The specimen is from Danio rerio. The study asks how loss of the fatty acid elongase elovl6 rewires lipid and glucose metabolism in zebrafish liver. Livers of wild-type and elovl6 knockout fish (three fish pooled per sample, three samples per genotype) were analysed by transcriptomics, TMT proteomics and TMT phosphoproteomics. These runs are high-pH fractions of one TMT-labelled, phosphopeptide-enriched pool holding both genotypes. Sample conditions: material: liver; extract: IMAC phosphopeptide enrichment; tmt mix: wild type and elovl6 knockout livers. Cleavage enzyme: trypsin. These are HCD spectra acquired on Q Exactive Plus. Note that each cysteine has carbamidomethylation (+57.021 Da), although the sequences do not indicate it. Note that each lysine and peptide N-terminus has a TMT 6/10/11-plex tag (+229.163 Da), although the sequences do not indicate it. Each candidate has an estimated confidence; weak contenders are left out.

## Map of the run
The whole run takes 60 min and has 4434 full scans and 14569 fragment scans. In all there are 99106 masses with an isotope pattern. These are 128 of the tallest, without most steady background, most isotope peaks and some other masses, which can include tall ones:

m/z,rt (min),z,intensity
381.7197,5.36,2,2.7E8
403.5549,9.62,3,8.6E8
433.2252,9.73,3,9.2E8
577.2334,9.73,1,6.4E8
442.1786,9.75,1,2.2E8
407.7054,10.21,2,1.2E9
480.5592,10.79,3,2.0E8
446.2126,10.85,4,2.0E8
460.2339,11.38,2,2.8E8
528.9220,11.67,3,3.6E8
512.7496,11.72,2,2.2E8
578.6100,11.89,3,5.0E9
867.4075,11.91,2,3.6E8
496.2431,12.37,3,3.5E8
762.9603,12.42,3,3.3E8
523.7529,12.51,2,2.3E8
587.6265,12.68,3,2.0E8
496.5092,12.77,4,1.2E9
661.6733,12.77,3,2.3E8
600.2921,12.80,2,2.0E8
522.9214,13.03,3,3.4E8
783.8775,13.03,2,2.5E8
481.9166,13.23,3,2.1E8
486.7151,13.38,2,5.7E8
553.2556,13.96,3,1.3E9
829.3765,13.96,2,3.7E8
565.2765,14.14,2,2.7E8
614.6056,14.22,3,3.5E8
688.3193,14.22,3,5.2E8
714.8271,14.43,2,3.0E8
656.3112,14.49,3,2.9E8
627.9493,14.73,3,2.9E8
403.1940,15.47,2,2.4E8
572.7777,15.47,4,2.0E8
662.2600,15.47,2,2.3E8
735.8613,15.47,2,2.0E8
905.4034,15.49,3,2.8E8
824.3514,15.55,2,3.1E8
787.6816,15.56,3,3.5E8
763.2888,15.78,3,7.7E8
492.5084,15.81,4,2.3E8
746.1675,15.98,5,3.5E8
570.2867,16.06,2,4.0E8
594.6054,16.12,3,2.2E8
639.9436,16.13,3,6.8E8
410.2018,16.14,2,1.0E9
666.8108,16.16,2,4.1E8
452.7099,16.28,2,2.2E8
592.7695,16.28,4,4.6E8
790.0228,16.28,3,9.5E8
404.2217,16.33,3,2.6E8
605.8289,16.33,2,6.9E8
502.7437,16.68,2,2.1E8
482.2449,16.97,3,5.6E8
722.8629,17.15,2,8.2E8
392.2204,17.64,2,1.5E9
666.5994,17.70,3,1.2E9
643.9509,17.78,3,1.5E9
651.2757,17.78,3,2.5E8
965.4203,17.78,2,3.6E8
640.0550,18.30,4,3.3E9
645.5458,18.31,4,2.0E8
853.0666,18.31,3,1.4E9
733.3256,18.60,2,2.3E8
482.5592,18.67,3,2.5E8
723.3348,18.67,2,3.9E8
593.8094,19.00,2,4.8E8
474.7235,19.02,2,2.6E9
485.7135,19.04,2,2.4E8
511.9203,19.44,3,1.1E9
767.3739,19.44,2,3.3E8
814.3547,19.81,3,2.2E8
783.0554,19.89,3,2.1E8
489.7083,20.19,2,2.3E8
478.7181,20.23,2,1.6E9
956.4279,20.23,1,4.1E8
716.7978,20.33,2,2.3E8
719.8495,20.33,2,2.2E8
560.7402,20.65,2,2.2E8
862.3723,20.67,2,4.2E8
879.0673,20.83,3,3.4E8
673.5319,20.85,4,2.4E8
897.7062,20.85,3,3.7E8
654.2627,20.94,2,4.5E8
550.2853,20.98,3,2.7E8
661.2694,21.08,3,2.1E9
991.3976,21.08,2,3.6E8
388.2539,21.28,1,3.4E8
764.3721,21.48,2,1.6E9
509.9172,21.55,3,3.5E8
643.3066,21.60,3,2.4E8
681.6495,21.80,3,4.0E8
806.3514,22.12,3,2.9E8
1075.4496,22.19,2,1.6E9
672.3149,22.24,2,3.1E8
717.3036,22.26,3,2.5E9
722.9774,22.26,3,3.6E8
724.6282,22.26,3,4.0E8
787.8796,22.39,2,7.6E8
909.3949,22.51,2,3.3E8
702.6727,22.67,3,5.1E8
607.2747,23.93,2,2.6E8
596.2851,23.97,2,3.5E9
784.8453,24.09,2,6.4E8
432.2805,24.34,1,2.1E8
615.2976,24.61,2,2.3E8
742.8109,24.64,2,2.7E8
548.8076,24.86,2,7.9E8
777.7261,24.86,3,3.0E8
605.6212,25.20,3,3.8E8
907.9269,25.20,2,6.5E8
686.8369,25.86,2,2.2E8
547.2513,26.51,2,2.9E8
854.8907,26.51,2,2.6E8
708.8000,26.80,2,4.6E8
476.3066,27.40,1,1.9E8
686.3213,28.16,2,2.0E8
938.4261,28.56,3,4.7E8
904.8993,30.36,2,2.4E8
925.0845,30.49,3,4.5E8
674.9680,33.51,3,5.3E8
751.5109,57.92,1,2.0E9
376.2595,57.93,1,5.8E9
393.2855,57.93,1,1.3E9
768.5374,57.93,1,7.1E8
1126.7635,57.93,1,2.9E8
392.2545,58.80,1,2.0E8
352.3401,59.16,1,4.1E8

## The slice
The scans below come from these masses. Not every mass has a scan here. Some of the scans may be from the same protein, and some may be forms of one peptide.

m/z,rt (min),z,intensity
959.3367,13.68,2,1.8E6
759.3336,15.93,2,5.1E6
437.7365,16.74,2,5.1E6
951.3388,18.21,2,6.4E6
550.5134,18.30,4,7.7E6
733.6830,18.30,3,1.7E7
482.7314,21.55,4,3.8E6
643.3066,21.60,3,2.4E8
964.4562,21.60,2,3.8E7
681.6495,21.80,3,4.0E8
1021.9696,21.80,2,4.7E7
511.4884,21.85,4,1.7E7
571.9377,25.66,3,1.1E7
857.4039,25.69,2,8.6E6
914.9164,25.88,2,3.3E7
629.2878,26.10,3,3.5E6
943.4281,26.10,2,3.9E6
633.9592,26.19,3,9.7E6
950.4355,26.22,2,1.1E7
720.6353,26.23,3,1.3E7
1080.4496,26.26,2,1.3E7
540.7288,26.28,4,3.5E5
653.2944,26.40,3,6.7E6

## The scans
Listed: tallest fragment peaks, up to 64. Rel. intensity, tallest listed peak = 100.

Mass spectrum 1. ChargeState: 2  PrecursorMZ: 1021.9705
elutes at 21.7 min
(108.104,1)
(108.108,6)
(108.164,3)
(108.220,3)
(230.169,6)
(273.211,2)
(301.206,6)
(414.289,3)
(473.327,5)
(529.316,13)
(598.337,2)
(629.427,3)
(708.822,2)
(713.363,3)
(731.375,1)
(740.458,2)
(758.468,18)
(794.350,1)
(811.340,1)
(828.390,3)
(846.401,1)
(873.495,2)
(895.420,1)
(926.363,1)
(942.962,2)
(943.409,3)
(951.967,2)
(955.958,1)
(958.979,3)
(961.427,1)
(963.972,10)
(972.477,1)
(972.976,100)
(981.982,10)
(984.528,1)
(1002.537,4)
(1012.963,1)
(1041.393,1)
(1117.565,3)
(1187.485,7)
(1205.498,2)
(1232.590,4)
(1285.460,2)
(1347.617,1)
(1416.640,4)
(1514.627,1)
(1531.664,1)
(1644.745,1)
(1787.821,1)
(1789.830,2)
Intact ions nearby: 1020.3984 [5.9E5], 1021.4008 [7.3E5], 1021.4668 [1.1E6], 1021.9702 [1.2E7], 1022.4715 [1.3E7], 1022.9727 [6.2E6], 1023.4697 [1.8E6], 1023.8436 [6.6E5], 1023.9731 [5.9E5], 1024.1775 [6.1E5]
Best candidate: ALDS(ph)DDDEDERPK
Confidence in the match: 0.99
Other possibilities: n/a
From: Protein IWS1 homolog isoform X1 (iws1, A0A8M1RRH3)
Fragment annotation: 230.169 is intact tag | 273.211 is a1 | 301.206 is b1 | 414.289 is b2 | 473.327 is y2 | 529.316 is b3 | 598.337 is b4-H3PO4 | 629.427 is y3 | 708.822 is y10-H3PO4^2 | 713.363 is b5-H3PO4 | 740.458 is y4-H2O | 758.468 is y4 | 811.340 is b5 | 828.390 is b6-H3PO4 | 873.495 is y5 | 926.363 is b6 | 943.409 is b7-H3PO4 | 972.976 is prec-H3PO4^2 | 984.528 is y6-H2O | 1002.537 is y6 | 1012.963 is prec-H2O^2 | 1041.393 is b7 | 1117.565 is y7 | 1187.485 is b9-H3PO4 | 1232.590 is y8 | 1285.460 is b9 | 1347.617 is y9 | 1416.640 is y10-H3PO4 | 1514.627 is y10 | 1531.664 is y11-H3PO4 | 1644.745 is y12-H3PO4

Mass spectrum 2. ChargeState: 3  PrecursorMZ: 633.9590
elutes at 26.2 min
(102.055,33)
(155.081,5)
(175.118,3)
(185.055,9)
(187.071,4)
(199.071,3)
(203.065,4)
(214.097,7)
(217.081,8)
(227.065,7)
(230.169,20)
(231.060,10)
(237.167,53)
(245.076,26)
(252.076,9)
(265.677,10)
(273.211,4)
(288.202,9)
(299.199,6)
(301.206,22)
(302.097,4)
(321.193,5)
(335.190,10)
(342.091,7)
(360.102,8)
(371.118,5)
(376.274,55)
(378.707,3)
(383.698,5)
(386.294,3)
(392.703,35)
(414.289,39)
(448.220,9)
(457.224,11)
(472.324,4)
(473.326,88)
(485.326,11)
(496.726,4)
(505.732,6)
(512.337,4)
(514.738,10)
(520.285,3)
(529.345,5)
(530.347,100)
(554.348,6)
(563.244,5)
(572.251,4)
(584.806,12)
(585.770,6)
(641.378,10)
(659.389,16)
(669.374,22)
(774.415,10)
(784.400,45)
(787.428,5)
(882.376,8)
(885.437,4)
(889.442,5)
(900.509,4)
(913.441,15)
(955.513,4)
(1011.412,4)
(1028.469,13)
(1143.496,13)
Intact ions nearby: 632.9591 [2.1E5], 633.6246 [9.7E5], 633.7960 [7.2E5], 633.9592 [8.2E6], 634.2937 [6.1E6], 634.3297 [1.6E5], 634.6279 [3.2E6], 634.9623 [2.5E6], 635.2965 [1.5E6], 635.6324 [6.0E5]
Best candidate: ALAS(ph)DDEDDEGPK
Confidence in the match: 0.99
Other possibilities: n/a
From: Protein IWS1 homolog isoform X1 (iws1, A0A8M1RRH3)
Fragment annotation: 102.055 is immonium E | 155.081 is int. GP | 187.071 is int. EG | 203.065 is int. DD-CO | 217.081 is int. DE-CO | 227.065 is int. DE-H2O | 230.169 is intact tag | 231.060 is int. DD | 237.167 is y2^2 | 245.076 is int. DE | 265.677 is y3^2 | 273.211 is a1 | 301.206 is b1 | 302.097 is int. DEG | 321.193 is y4-H2O^2 | 342.091 is int. DDE-H2O | 360.102 is int. DDE | 376.274 is y1 | 378.707 is y5-H2O^2 | 386.294 is a2 | 414.289 is b2 | 473.326 is y2 | 485.326 is b3 | 512.337 is y3-H2O | 530.347 is y3 | 554.348 is b4-H3PO4 | 641.378 is y4-H2O | 659.389 is y4 | 669.374 is b5-H3PO4 | 774.415 is y5 | 784.400 is b6-H3PO4 | 882.376 is b6 | 889.442 is y6 | 913.441 is b7-H3PO4 | 1011.412 is b7 | 1028.469 is b8-H3PO4 | 1143.496 is b9-H3PO4

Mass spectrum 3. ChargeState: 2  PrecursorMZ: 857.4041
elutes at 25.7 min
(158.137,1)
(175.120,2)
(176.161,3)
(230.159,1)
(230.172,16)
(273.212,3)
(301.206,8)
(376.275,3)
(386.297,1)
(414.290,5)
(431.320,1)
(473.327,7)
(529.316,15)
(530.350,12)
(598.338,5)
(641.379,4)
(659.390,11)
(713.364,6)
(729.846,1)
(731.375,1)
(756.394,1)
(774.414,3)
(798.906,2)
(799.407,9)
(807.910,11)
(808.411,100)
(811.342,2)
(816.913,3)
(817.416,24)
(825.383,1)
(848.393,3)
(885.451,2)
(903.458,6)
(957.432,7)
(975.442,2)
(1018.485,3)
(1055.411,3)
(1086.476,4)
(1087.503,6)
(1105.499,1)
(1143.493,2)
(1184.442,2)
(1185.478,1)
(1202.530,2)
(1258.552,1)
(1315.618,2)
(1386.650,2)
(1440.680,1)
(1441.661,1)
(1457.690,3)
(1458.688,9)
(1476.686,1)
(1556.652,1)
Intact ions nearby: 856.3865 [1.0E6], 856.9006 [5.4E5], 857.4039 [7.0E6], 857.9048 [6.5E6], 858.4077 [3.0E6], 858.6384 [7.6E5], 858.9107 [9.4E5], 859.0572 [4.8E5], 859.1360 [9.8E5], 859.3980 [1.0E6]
Best candidate: ALDS(ph)DEDEGPK
Confidence in the match: 0.99
Other possibilities: n/a
From: Protein IWS1 homolog isoform X1 (iws1, A0A8M1RRH3)
Fragment annotation: 230.172 is intact tag | 273.212 is a1 | 301.206 is b1 | 376.275 is y1 | 386.297 is a2 | 414.290 is b2 | 473.327 is y2 | 529.316 is b3 | 530.350 is y3 | 598.338 is b4-H3PO4 | 641.379 is y4-H2O | 659.390 is y4 | 713.364 is b5-H3PO4 | 774.414 is y5 | 808.411 is prec-H3PO4^2 | 811.342 is b5 | 848.393 is prec-H2O^2 | 885.451 is y6-H2O | 903.458 is y6 | 957.432 is b7-H3PO4 | 1018.485 is y7 | 1055.411 is b7 | 1086.476 is b8-H3PO4 | 1087.503 is y8-H3PO4 | 1143.493 is b9-H3PO4 | 1184.442 is b8 | 1185.478 is y8 | 1202.530 is y9-H3PO4 | 1315.618 is y10-H3PO4

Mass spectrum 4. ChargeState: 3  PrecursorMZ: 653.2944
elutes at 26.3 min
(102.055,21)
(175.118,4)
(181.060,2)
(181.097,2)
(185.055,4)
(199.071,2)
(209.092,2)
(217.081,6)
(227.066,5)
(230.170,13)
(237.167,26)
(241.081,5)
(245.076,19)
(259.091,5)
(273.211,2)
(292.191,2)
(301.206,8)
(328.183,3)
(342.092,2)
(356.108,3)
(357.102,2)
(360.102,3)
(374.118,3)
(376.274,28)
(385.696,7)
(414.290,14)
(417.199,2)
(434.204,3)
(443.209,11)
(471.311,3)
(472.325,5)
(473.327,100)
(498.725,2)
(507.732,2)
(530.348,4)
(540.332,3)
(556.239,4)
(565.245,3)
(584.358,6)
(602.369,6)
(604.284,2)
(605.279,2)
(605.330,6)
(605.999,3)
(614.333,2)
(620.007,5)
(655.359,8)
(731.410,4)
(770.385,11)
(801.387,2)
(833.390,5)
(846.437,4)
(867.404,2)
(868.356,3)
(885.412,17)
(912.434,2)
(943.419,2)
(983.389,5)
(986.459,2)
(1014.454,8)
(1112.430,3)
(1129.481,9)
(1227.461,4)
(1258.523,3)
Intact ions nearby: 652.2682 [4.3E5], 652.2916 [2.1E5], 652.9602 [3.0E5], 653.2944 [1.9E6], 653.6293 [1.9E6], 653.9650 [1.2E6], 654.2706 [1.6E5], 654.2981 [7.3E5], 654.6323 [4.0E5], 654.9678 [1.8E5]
Best candidate: ALGS(ph)DDDEDEEPK
Confidence in the match: 0.99
Other possibilities: n/a
From: Protein IWS1 homolog isoform X1 (iws1, A0A8M1RRH3)
Fragment annotation: 102.055 is immonium E | 217.081 is int. DE-CO | 227.066 is int. DE-H2O | 230.170 is intact tag | 237.167 is y2^2 | 241.081 is int. EE-H2O | 245.076 is int. DE | 259.091 is int. EE | 273.211 is a1 | 301.206 is b1 | 342.092 is int. DDE-H2O | 356.108 is int. EDE-H2O | 360.102 is int. DDE | 374.118 is int. EDE | 376.274 is y1 | 414.290 is b2 | 471.311 is b3 | 473.327 is y2 | 540.332 is b4-H3PO4 | 584.358 is y3-H2O | 602.369 is y3 | 655.359 is b5-H3PO4 | 731.410 is y4 | 770.385 is b6-H3PO4 | 846.437 is y5 | 868.356 is b6 | 885.412 is b7-H3PO4 | 983.389 is b7 | 1014.454 is b8-H3PO4 | 1112.430 is b8 | 1129.481 is b9-H3PO4 | 1227.461 is b9 | 1258.523 is b10-H3PO4

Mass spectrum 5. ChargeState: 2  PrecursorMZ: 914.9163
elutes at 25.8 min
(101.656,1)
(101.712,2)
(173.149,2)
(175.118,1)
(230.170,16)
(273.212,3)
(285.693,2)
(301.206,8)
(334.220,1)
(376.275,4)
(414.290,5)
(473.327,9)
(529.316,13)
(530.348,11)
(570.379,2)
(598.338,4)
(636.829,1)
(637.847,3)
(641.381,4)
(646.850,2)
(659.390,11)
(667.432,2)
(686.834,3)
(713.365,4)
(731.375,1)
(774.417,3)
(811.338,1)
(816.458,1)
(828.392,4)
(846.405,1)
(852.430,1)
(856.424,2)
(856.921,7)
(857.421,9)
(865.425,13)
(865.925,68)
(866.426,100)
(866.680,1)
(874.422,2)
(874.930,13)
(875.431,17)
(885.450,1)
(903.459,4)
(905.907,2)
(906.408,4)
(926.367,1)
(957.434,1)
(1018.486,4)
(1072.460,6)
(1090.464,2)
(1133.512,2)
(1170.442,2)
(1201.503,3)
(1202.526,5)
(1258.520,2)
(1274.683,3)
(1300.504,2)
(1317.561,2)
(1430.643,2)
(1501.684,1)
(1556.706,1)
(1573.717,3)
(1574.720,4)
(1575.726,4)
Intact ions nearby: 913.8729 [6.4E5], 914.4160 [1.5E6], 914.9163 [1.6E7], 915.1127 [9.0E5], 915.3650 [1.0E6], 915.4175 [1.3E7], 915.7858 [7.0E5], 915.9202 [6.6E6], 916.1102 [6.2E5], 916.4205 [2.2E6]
Best candidate: LAS(ph)DDDEDEGPK
Confidence in the match: 0.70
Other possibilities: n/a
Fragment annotation: 230.170 is intact tag | 376.275 is y1 | 414.290 is b2 | 473.327 is y2 | 530.348 is y3 | 598.338 is b4-H3PO4 | 641.381 is y4-H2O | 659.390 is y4 | 713.365 is b5-H3PO4 | 774.417 is y5 | 811.338 is b5 | 828.392 is b6-H3PO4 | 865.925 is prec-H3PO4^2 | 866.426 is prec-H3PO4^2 isotope | 885.450 is y6-H2O | 903.459 is y6 | 905.907 is prec-H2O^2 | 906.408 is prec-NH3^2 | 926.367 is b6 | 957.434 is b7-H3PO4 | 1018.486 is y7 | 1072.460 is b8-H3PO4 | 1133.512 is y8 | 1170.442 is b8 | 1201.503 is b9-H3PO4 | 1258.520 is b10-H3PO4 | 1317.561 is y10-H3PO4

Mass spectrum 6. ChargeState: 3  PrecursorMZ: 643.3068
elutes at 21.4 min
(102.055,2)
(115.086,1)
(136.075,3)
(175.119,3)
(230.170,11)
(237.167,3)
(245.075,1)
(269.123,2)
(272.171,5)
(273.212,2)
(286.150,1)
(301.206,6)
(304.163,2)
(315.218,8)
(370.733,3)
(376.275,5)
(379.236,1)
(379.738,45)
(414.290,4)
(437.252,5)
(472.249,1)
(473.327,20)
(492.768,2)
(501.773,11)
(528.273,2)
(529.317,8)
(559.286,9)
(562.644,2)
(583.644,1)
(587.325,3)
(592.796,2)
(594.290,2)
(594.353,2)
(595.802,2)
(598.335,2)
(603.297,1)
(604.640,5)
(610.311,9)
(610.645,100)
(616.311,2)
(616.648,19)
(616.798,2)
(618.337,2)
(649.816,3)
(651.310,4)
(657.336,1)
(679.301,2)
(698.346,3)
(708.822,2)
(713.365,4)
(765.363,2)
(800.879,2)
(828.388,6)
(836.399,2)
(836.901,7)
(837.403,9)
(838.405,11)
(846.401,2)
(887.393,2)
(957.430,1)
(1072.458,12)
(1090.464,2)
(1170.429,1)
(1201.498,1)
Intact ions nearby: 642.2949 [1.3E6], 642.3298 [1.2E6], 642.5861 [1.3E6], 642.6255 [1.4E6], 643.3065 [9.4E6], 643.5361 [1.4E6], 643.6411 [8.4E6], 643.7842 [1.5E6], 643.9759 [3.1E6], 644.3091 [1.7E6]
Best candidate: ALDS(ph)DDEDERPK
Confidence in the match: 0.99
Other possibilities: n/a
From: Protein IWS1 homolog isoform X1 (iws1, A0A8M1RRH3)
Fragment annotation: 102.055 is immonium E | 230.170 is intact tag | 237.167 is y2^2 | 245.075 is int. DE | 273.212 is a1 | 286.150 is int. ER | 301.206 is b1 | 315.218 is y3^2 | 370.733 is y4-H2O^2 | 376.275 is y1 | 379.738 is y4^2 | 414.290 is b2 | 437.252 is y5^2 | 473.327 is y2 | 492.768 is y6-H2O^2 | 501.773 is y6^2 | 529.317 is b3 | 559.286 is y7^2 | 598.335 is b4-H3PO4 | 610.645 is prec-H3PO4^3 | 616.798 is y8^2 | 651.310 is y9-H3PO4^2 | 679.301 is b10-H3PO4^2 | 708.822 is y10-H3PO4^2 | 713.365 is b5-H3PO4 | 765.363 is y11-H3PO4^2 | 828.388 is b6-H3PO4 | 957.430 is b7-H3PO4 | 1072.458 is b8-H3PO4 | 1170.429 is b8 | 1201.498 is b9-H3PO4

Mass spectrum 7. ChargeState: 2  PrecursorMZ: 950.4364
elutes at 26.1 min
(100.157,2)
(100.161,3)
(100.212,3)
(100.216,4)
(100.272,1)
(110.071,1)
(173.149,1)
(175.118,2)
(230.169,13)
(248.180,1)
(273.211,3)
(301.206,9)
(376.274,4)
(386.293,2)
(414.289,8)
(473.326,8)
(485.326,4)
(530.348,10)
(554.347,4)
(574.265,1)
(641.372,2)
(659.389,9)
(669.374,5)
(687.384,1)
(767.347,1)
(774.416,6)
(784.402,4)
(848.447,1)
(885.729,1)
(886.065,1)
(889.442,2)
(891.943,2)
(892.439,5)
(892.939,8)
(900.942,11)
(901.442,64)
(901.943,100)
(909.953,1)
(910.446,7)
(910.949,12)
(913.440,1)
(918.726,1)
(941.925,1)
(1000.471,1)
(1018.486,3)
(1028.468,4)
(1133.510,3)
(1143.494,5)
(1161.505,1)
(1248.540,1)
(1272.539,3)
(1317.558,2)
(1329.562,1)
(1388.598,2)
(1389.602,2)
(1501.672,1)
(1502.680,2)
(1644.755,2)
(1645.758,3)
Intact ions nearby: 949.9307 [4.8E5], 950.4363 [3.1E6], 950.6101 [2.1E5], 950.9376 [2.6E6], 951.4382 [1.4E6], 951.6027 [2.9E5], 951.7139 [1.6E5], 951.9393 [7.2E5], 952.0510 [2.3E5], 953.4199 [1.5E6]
The same neutral mass as scan 2, at another charge and at about the same time. Shared peaks include that scan's b2, b3, y1, y2, y3, y4, y5 and y6.
Best candidate: ALAS(ph)DDEDDEGPK
Confidence in the match: 0.99
Other possibilities: n/a
From: Protein IWS1 homolog isoform X1 (iws1, A0A8M1RRH3)
Fragment annotation: 230.169 is intact tag | 273.211 is a1 | 301.206 is b1 | 376.274 is y1 | 386.293 is a2 | 414.289 is b2 | 473.326 is y2 | 485.326 is b3 | 530.348 is y3 | 554.347 is b4-H3PO4 | 659.389 is y4 | 669.374 is b5-H3PO4 | 767.347 is b5 | 774.416 is y5 | 784.402 is b6-H3PO4 | 889.442 is y6 | 901.442 is prec-H3PO4^2 | 901.943 is prec-H3PO4^2 isotope | 913.440 is b7-H3PO4 | 941.925 is prec-NH3^2 | 1000.471 is y7-H2O | 1018.486 is y7 | 1028.468 is b8-H3PO4 | 1133.510 is y8 | 1143.494 is b9-H3PO4 | 1248.540 is y9 | 1272.539 is b10-H3PO4 | 1317.558 is y10-H3PO4 | 1329.562 is b11-H3PO4 | 1388.598 is y11-H3PO4 | 1389.602 is y11-H3PO4 isotope | 1501.672 is y12-H3PO4 | 1502.680 is y12-H3PO4 isotope

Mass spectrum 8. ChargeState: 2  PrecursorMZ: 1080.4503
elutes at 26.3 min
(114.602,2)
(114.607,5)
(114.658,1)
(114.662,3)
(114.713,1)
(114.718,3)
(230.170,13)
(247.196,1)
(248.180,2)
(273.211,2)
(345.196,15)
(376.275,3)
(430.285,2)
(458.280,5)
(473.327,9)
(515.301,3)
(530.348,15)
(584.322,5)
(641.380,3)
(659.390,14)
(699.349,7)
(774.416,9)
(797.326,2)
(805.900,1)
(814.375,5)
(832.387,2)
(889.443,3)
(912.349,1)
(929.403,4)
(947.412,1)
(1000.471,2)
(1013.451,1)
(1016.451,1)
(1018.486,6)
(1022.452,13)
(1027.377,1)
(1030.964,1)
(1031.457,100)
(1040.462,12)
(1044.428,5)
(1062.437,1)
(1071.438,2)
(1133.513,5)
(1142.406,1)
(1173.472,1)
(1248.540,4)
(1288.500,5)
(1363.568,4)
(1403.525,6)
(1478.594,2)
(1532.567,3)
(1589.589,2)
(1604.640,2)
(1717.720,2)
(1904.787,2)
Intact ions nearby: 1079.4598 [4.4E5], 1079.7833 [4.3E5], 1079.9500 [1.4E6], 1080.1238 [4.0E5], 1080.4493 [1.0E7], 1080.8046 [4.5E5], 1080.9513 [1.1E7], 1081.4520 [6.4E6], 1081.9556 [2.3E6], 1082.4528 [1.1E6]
Best candidate: DLGS(ph)DDDDEDDEGPK
Confidence in the match: 0.99
Other possibilities: n/a
From: Protein IWS1 homolog isoform X1 (iws1, A0A8M1RRH3)
Fragment annotation: 230.170 is intact tag | 345.196 is b1 | 376.275 is y1 | 430.285 is a2 | 458.280 is b2 | 473.327 is y2 | 515.301 is b3 | 530.348 is y3 | 584.322 is b4-H3PO4 | 641.380 is y4-H2O | 659.390 is y4 | 699.349 is b5-H3PO4 | 774.416 is y5 | 797.326 is b5 | 814.375 is b6-H3PO4 | 889.443 is y6 | 912.349 is b6 | 929.403 is b7-H3PO4 | 1000.471 is y7-H2O | 1018.486 is y7 | 1027.377 is b7 | 1031.457 is prec-H3PO4^2 | 1044.428 is b8-H3PO4 | 1071.438 is prec-H2O^2 | 1133.513 is y8 | 1142.406 is b8 | 1173.472 is b9-H3PO4 | 1248.540 is y9 | 1288.500 is b10-H3PO4 | 1363.568 is y10 | 1403.525 is b11-H3PO4 | 1478.594 is y11 | 1532.567 is b12-H3PO4 | 1589.589 is b13-H3PO4 | 1604.640 is y13-H3PO4 | 1717.720 is y14-H3PO4

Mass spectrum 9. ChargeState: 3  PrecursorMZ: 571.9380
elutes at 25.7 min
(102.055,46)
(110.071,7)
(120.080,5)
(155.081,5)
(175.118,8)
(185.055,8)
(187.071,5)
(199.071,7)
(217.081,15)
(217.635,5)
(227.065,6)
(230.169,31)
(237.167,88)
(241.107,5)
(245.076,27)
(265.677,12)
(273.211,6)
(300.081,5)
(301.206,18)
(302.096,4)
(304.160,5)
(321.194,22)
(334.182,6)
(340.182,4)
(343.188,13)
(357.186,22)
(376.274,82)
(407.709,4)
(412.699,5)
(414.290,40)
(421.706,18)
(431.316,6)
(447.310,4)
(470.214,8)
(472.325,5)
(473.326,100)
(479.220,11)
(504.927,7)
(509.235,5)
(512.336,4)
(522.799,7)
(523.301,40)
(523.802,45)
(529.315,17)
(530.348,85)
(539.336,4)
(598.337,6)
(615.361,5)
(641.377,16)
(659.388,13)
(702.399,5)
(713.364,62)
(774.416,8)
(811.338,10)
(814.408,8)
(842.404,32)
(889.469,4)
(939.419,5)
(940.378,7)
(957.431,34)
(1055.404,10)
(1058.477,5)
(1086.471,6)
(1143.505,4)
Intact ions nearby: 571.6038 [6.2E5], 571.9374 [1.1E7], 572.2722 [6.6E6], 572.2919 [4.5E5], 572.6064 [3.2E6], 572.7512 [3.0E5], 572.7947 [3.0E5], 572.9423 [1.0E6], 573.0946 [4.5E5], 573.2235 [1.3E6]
Same neutral mass as scan 3, at another charge and at about the same time. Recurring here: scan 3's b3, b5, b7, y1, y2, y3, y4 and y5.
Best candidate: ALDS(ph)DEDEGPK
Confidence in the match: 0.99
Other possibilities: n/a
From: Protein IWS1 homolog isoform X1 (iws1, A0A8M1RRH3)
Fragment annotation: 102.055 is immonium E | 155.081 is int. GP | 187.071 is int. EG | 217.081 is int. DE-CO | 227.065 is int. DE-H2O | 230.169 is intact tag | 237.167 is y2^2 | 245.076 is int. DE | 265.677 is y3^2 | 273.211 is a1 | 301.206 is b1 | 302.096 is int. DEG | 321.194 is y4-H2O^2 | 376.274 is y1 | 414.290 is b2 | 473.326 is y2 | 512.336 is y3-H2O | 529.315 is b3 | 530.348 is y3 | 598.337 is b4-H3PO4 | 641.377 is y4-H2O | 659.388 is y4 | 713.364 is b5-H3PO4 | 774.416 is y5 | 811.338 is b5 | 842.404 is b6-H3PO4 | 940.378 is b6 | 957.431 is b7-H3PO4 | 1055.404 is b7 | 1086.471 is b8-H3PO4 | 1143.505 is b9-H3PO4

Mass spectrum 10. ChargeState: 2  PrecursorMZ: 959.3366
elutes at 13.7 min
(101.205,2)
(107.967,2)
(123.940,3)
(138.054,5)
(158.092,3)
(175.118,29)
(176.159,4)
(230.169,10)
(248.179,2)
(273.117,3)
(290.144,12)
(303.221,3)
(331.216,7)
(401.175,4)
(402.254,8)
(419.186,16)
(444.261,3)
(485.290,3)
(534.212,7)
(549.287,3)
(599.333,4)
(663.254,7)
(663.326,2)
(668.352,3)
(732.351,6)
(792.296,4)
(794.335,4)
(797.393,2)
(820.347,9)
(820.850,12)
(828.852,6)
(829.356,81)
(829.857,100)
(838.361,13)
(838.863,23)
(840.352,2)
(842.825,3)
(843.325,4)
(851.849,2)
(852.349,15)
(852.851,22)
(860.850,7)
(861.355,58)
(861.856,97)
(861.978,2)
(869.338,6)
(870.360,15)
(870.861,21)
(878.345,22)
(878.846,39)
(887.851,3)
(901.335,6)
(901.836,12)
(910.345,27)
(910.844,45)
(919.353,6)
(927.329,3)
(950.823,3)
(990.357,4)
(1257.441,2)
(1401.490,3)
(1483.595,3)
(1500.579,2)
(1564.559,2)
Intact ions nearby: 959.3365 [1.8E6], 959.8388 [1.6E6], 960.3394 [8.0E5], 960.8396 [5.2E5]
Best candidate: TAM(ox)NS(ph)ES(ph)EEDEDR
Confidence in the match: 0.99
Other possibilities: n/a
From: Protein IWS1 homolog isoform X1 (iws1, A0A8M1RRH3)
Fragment annotation: 158.092 is y1-NH3 | 175.118 is y1 | 230.169 is intact tag | 273.117 is y2-NH3 | 290.144 is y2 | 303.221 is a1 | 331.216 is b1 | 401.175 is y3-H2O | 402.254 is b2 | 419.186 is y3 | 485.290 is b3-CH4SO | 534.212 is y4 | 549.287 is b3 | 599.333 is b4-CH4SO | 663.254 is y5 | 663.326 is b4 | 732.351 is b5-H3PO4 | 792.296 is y6 | 910.345 is prec-H3PO4^2 | 910.844 is prec-H3PO4^2 isotope | 927.329 is prec-CH4SO^2 | 950.823 is prec-NH3^2 | 990.357 is y8-H3PO4 | 1401.490 is b10-H3PO4

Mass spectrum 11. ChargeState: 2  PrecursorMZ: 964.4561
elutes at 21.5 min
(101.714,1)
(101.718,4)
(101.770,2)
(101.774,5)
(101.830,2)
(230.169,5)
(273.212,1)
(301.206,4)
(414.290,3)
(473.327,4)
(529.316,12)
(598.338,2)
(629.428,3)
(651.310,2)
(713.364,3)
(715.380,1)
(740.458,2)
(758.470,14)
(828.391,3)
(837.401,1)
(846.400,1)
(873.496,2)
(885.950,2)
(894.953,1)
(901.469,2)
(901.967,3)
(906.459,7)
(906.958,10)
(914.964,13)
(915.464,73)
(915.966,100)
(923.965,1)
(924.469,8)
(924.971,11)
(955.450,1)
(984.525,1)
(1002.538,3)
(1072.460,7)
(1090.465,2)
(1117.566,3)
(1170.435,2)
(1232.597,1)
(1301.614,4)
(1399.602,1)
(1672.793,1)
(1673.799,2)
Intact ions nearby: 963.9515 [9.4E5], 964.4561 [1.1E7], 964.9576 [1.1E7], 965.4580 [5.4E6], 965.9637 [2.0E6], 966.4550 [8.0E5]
Same neutral mass as scan 6, at another charge and at about the same time. Shared peaks include scan 6's b1, b2, b3, b8 and y2.
Best candidate: ALDS(ph)DDEDERPK
Confidence in the match: 0.99
Other possibilities: n/a
From: Protein IWS1 homolog isoform X1 (iws1, A0A8M1RRH3)
Fragment annotation: 230.169 is intact tag | 273.212 is a1 | 301.206 is b1 | 414.290 is b2 | 473.327 is y2 | 529.316 is b3 | 598.338 is b4-H3PO4 | 629.428 is y3 | 651.310 is y9-H3PO4^2 | 713.364 is b5-H3PO4 | 740.458 is y4-H2O | 758.470 is y4 | 828.391 is b6-H3PO4 | 873.496 is y5 | 915.464 is prec-H3PO4^2 | 915.966 is prec-H3PO4^2 isotope | 955.450 is prec-H2O^2 | 984.525 is y6-H2O | 1002.538 is y6 | 1072.460 is b8-H3PO4 | 1117.566 is y7 | 1170.435 is b8 | 1232.597 is y8 | 1301.614 is y9-H3PO4

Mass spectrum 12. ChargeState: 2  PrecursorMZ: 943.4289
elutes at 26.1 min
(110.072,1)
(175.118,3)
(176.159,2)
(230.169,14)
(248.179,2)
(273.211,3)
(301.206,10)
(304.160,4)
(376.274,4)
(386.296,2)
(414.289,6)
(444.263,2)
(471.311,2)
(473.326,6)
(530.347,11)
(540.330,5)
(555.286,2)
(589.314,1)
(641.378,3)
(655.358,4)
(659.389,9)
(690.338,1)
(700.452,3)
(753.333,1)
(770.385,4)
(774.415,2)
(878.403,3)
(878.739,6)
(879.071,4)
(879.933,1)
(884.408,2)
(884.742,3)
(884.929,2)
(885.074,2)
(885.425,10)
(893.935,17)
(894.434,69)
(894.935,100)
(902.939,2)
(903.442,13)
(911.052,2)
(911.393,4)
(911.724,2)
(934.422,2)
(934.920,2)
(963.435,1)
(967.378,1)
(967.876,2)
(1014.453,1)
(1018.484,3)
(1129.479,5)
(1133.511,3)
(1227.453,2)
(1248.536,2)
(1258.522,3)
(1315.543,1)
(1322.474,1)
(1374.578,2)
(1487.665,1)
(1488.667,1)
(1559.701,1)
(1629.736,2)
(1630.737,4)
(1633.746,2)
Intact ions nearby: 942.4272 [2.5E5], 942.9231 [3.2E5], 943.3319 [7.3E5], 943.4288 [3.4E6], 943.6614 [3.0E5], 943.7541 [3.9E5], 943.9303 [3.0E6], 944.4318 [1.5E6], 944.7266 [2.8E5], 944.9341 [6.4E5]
Best candidate: ALGS(ph)DDDEDEGPK
Confidence in the match: 0.99
Other possibilities: n/a
From: Protein IWS1 homolog isoform X1 (iws1, A0A8M1RRH3)
Fragment annotation: 230.169 is intact tag | 273.211 is a1 | 301.206 is b1 | 376.274 is y1 | 386.296 is a2 | 414.289 is b2 | 471.311 is b3 | 473.326 is y2 | 530.347 is y3 | 540.330 is b4-H3PO4 | 641.378 is y4-H2O | 655.358 is b5-H3PO4 | 659.389 is y4 | 753.333 is b5 | 770.385 is b6-H3PO4 | 774.415 is y5 | 894.434 is prec-H3PO4^2 | 894.935 is prec-H3PO4^2 isotope | 934.422 is prec-H2O^2 | 934.920 is prec-H2O^2 isotope | 1014.453 is b8-H3PO4 | 1018.484 is y7 | 1129.479 is b9-H3PO4 | 1133.511 is y8 | 1227.453 is b9 | 1248.536 is y9 | 1258.522 is b10-H3PO4 | 1315.543 is b11-H3PO4 | 1374.578 is y11-H3PO4 | 1487.665 is y12-H3PO4 | 1488.667 is y12-H3PO4 isotope

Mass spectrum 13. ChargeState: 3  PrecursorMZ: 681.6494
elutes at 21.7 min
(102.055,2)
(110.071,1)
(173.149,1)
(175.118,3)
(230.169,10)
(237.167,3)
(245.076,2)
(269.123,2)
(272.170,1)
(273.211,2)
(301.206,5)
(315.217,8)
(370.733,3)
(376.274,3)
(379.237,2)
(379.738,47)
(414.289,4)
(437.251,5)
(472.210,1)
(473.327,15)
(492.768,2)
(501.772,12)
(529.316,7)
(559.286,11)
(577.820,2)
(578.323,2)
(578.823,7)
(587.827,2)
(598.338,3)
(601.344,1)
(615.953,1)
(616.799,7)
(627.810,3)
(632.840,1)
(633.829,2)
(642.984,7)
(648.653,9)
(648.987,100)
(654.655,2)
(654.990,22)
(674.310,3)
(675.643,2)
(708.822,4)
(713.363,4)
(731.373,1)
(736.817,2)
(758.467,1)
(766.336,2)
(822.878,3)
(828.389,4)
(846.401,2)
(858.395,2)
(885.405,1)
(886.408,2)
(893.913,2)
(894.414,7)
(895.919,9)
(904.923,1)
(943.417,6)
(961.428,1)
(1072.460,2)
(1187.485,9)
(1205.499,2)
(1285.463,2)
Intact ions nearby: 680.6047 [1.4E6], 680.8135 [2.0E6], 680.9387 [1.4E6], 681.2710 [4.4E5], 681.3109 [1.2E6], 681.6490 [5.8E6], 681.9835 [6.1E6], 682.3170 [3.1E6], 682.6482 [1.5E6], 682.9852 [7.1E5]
The same neutral mass as scan 1, at another charge and at about the same time. Recurring here: scan 1's b1, b2, b3, b9, y2 and y4.
Best candidate: ALDS(ph)DDDEDERPK
Confidence in the match: 0.99
Other possibilities: n/a
From: Protein IWS1 homolog isoform X1 (iws1, A0A8M1RRH3)
Fragment annotation: 102.055 is immonium E | 230.169 is intact tag | 237.167 is y2^2 | 245.076 is int. DE | 273.211 is a1 | 301.206 is b1 | 315.217 is y3^2 | 370.733 is y4-H2O^2 | 376.274 is y1 | 379.738 is y4^2 | 414.289 is b2 | 437.251 is y5^2 | 473.327 is y2 | 492.768 is y6-H2O^2 | 501.772 is y6^2 | 529.316 is b3 | 559.286 is y7^2 | 598.338 is b4-H3PO4 | 616.799 is y8^2 | 648.987 is prec-H3PO4^3 | 674.310 is y9^2 | 675.643 is prec-H2O^3 | 708.822 is y10-H3PO4^2 | 713.363 is b5-H3PO4 | 736.817 is b11-H3PO4^2 | 758.467 is y4 | 766.336 is y11-H3PO4^2 | 822.878 is y12-H3PO4^2 | 828.389 is b6-H3PO4 | 943.417 is b7-H3PO4 | 1072.460 is b8-H3PO4 | 1187.485 is b9-H3PO4 | 1285.463 is b9

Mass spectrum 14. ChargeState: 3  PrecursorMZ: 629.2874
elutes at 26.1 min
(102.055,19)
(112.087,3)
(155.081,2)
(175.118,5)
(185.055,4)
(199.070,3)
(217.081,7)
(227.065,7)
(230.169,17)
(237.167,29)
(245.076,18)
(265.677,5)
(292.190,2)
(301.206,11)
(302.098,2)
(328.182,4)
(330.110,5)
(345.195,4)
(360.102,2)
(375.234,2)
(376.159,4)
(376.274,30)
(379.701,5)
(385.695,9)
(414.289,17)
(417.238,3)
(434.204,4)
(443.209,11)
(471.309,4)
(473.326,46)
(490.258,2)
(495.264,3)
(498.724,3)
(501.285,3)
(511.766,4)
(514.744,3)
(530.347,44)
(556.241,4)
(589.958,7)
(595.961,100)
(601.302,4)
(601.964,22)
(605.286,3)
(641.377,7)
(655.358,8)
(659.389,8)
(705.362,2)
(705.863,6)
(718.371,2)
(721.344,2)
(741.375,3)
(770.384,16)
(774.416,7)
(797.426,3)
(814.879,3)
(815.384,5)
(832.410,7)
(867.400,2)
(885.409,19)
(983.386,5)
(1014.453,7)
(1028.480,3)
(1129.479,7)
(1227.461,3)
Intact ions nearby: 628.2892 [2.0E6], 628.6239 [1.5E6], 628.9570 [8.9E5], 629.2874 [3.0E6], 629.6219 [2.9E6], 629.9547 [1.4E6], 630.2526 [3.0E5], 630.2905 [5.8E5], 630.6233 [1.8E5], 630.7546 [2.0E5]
Same neutral mass as scan 12, at another charge and at about the same time. The peaks in common include scan 12's b2, b3, b9, y1, y2, y3, y4 and y5.
Best candidate: ALGS(ph)DDDEDEGPK
Confidence in the match: 0.99
Other possibilities: n/a
From: Protein IWS1 homolog isoform X1 (iws1, A0A8M1RRH3)
Fragment annotation: 102.055 is immonium E | 155.081 is int. GP | 217.081 is int. DE-CO | 227.065 is int. DE-H2O | 230.169 is intact tag | 237.167 is y2^2 | 245.076 is int. DE | 265.677 is y3^2 | 301.206 is b1 | 302.098 is int. DEG | 360.102 is int. DDE | 376.274 is y1 | 414.289 is b2 | 471.309 is b3 | 473.326 is y2 | 530.347 is y3 | 641.377 is y4-H2O | 655.358 is b5-H3PO4 | 659.389 is y4 | 770.384 is b6-H3PO4 | 774.416 is y5 | 885.409 is b7-H3PO4 | 983.386 is b7 | 1014.453 is b8-H3PO4 | 1129.479 is b9-H3PO4 | 1227.461 is b9

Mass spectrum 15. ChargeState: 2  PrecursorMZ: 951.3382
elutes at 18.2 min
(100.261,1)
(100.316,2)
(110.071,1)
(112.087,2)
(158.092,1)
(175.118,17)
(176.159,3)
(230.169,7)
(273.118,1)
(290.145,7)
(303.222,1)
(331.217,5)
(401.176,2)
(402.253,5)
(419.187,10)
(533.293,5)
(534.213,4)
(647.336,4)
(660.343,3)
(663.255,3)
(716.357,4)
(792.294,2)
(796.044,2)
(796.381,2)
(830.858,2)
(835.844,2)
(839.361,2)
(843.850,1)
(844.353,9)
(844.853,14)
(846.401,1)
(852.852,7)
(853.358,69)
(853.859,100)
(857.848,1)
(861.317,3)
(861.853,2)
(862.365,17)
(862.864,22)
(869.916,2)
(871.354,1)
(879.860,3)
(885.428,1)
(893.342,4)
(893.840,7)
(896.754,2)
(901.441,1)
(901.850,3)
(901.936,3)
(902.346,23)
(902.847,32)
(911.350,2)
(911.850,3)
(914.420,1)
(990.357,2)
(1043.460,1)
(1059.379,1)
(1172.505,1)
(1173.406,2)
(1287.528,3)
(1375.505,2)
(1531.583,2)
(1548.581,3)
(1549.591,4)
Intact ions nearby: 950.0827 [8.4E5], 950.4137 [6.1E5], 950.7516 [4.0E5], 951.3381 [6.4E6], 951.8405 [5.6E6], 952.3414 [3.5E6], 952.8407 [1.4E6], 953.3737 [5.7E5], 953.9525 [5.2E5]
Relative to scan 10, the neutral mass is about 16.00 Da lighter. Shared peaks include that scan's b1, b2, y1, y2, y3, y4, y5 and y6. Moved by the same mass: scan 10's b3 to 533.293, b4 to 647.336.
Best candidate: TAMNS(ph)ES(ph)EEDEDR
Confidence in the match: 0.99
Other possibilities: n/a
From: Protein IWS1 homolog isoform X1 (iws1, A0A8M1RRH3)
Fragment annotation: 112.087 is immonium R-NH3 | 158.092 is y1-NH3 | 175.118 is y1 | 230.169 is intact tag | 273.118 is y2-NH3 | 290.145 is y2 | 303.222 is a1 | 331.217 is b1 | 401.176 is y3-H2O | 402.253 is b2 | 419.187 is y3 | 533.293 is b3 | 534.213 is y4 | 647.336 is b4 | 663.255 is y5 | 716.357 is b5-H3PO4 | 792.294 is y6 | 861.317 is y7-H3PO4 | 902.346 is prec-H3PO4^2 | 902.847 is prec-H3PO4^2 isotope | 990.357 is y8-H3PO4

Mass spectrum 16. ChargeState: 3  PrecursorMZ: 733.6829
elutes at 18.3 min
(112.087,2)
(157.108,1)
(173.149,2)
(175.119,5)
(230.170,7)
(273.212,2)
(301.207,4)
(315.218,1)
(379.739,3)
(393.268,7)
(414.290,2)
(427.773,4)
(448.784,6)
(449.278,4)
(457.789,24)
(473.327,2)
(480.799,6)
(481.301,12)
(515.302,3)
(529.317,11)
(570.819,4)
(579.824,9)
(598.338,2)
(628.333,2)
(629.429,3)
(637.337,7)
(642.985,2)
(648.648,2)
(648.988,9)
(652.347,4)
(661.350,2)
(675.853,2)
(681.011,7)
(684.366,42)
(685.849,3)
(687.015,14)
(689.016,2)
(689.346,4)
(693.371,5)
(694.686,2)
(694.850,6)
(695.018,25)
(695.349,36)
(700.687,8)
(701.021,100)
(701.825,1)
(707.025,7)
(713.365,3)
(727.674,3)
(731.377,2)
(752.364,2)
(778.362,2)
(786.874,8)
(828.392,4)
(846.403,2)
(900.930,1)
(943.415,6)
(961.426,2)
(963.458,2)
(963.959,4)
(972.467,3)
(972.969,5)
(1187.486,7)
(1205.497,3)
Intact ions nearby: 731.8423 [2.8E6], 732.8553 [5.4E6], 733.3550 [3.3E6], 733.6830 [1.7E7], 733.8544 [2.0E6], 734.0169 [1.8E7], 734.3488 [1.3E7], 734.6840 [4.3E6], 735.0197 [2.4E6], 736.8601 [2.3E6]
Relative to scan 1, this peptide measures about 156.10 Da heavier. Recurring here: that scan's b1, b2 and b3. Moved by the same mass: that scan's y2 to 629.429 (y3 here).
Best candidate: ALDS(ph)DDDEDERPKR
Confidence in the match: 0.99
Other possibilities: n/a
From: Protein IWS1 homolog isoform X1 (iws1, A0A8M1RRH3)
Fragment annotation: 112.087 is immonium R-NH3 | 157.108 is y1-H2O | 175.119 is y1 | 230.170 is intact tag | 273.212 is a1 | 301.207 is b1 | 315.218 is y3^2 | 393.268 is y4^2 | 414.290 is b2 | 448.784 is y5-H2O^2 | 449.278 is y5-NH3^2 | 457.789 is y5^2 | 515.302 is y6^2 | 529.317 is b3 | 570.819 is y7-H2O^2 | 579.824 is y7^2 | 598.338 is b4-H3PO4 | 628.333 is y8-H2O^2 | 629.429 is y3 | 637.337 is y8^2 | 685.849 is y9-H2O^2 | 694.850 is y9^2 | 701.021 is prec-H3PO4^3 | 713.365 is b5-H3PO4 | 727.674 is prec-H2O^3 | 752.364 is y10^2 | 786.874 is y11-H3PO4^2 | 828.392 is b6-H3PO4 | 900.930 is y13-H3PO4^2 | 943.415 is b7-H3PO4 | 1187.486 is b9-H3PO4

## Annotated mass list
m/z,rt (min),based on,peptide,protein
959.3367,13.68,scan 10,TAM(ox)NS(ph)ES(ph)EEDEDR,iws1
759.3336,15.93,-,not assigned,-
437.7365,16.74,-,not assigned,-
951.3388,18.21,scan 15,TAMNS(ph)ES(ph)EEDEDR,iws1
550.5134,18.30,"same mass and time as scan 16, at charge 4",ALDS(ph)DDDEDERPKR,iws1
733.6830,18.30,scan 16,ALDS(ph)DDDEDERPKR,iws1
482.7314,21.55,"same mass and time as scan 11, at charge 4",ALDS(ph)DDEDERPK,iws1
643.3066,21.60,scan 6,ALDS(ph)DDEDERPK,iws1
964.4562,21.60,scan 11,ALDS(ph)DDEDERPK,iws1
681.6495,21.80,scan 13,ALDS(ph)DDDEDERPK,iws1
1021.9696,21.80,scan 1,ALDS(ph)DDDEDERPK,iws1
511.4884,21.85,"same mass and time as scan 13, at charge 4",ALDS(ph)DDDEDERPK,iws1
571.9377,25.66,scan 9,ALDS(ph)DEDEGPK,iws1
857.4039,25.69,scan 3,ALDS(ph)DEDEGPK,iws1
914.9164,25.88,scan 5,LAS(ph)DDDEDEGPK (uncertain),-
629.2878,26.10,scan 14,ALGS(ph)DDDEDEGPK,iws1
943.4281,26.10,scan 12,ALGS(ph)DDDEDEGPK,iws1
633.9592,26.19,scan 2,ALAS(ph)DDEDDEGPK,iws1
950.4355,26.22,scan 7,ALAS(ph)DDEDDEGPK,iws1
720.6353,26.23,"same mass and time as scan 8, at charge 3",DLGS(ph)DDDDEDDEGPK,iws1
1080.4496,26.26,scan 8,DLGS(ph)DDDDEDDEGPK,iws1
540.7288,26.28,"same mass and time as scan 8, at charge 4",DLGS(ph)DDDDEDDEGPK,iws1
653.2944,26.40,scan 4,ALGS(ph)DDDEDEEPK,iws1

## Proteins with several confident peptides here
- Scans 1, 2, 3, 4, 6, 7, 8, 9, 10, 11, 12, 13, 14, 15 and 16: 9 peptides of Protein IWS1 homolog isoform X1 (iws1, A0A8M1RRH3). These scans cover residues 134-146, 164-178, 209-221, 272-284, 301-314, 330-340, 343-354 and 357-369 of its 824 residues.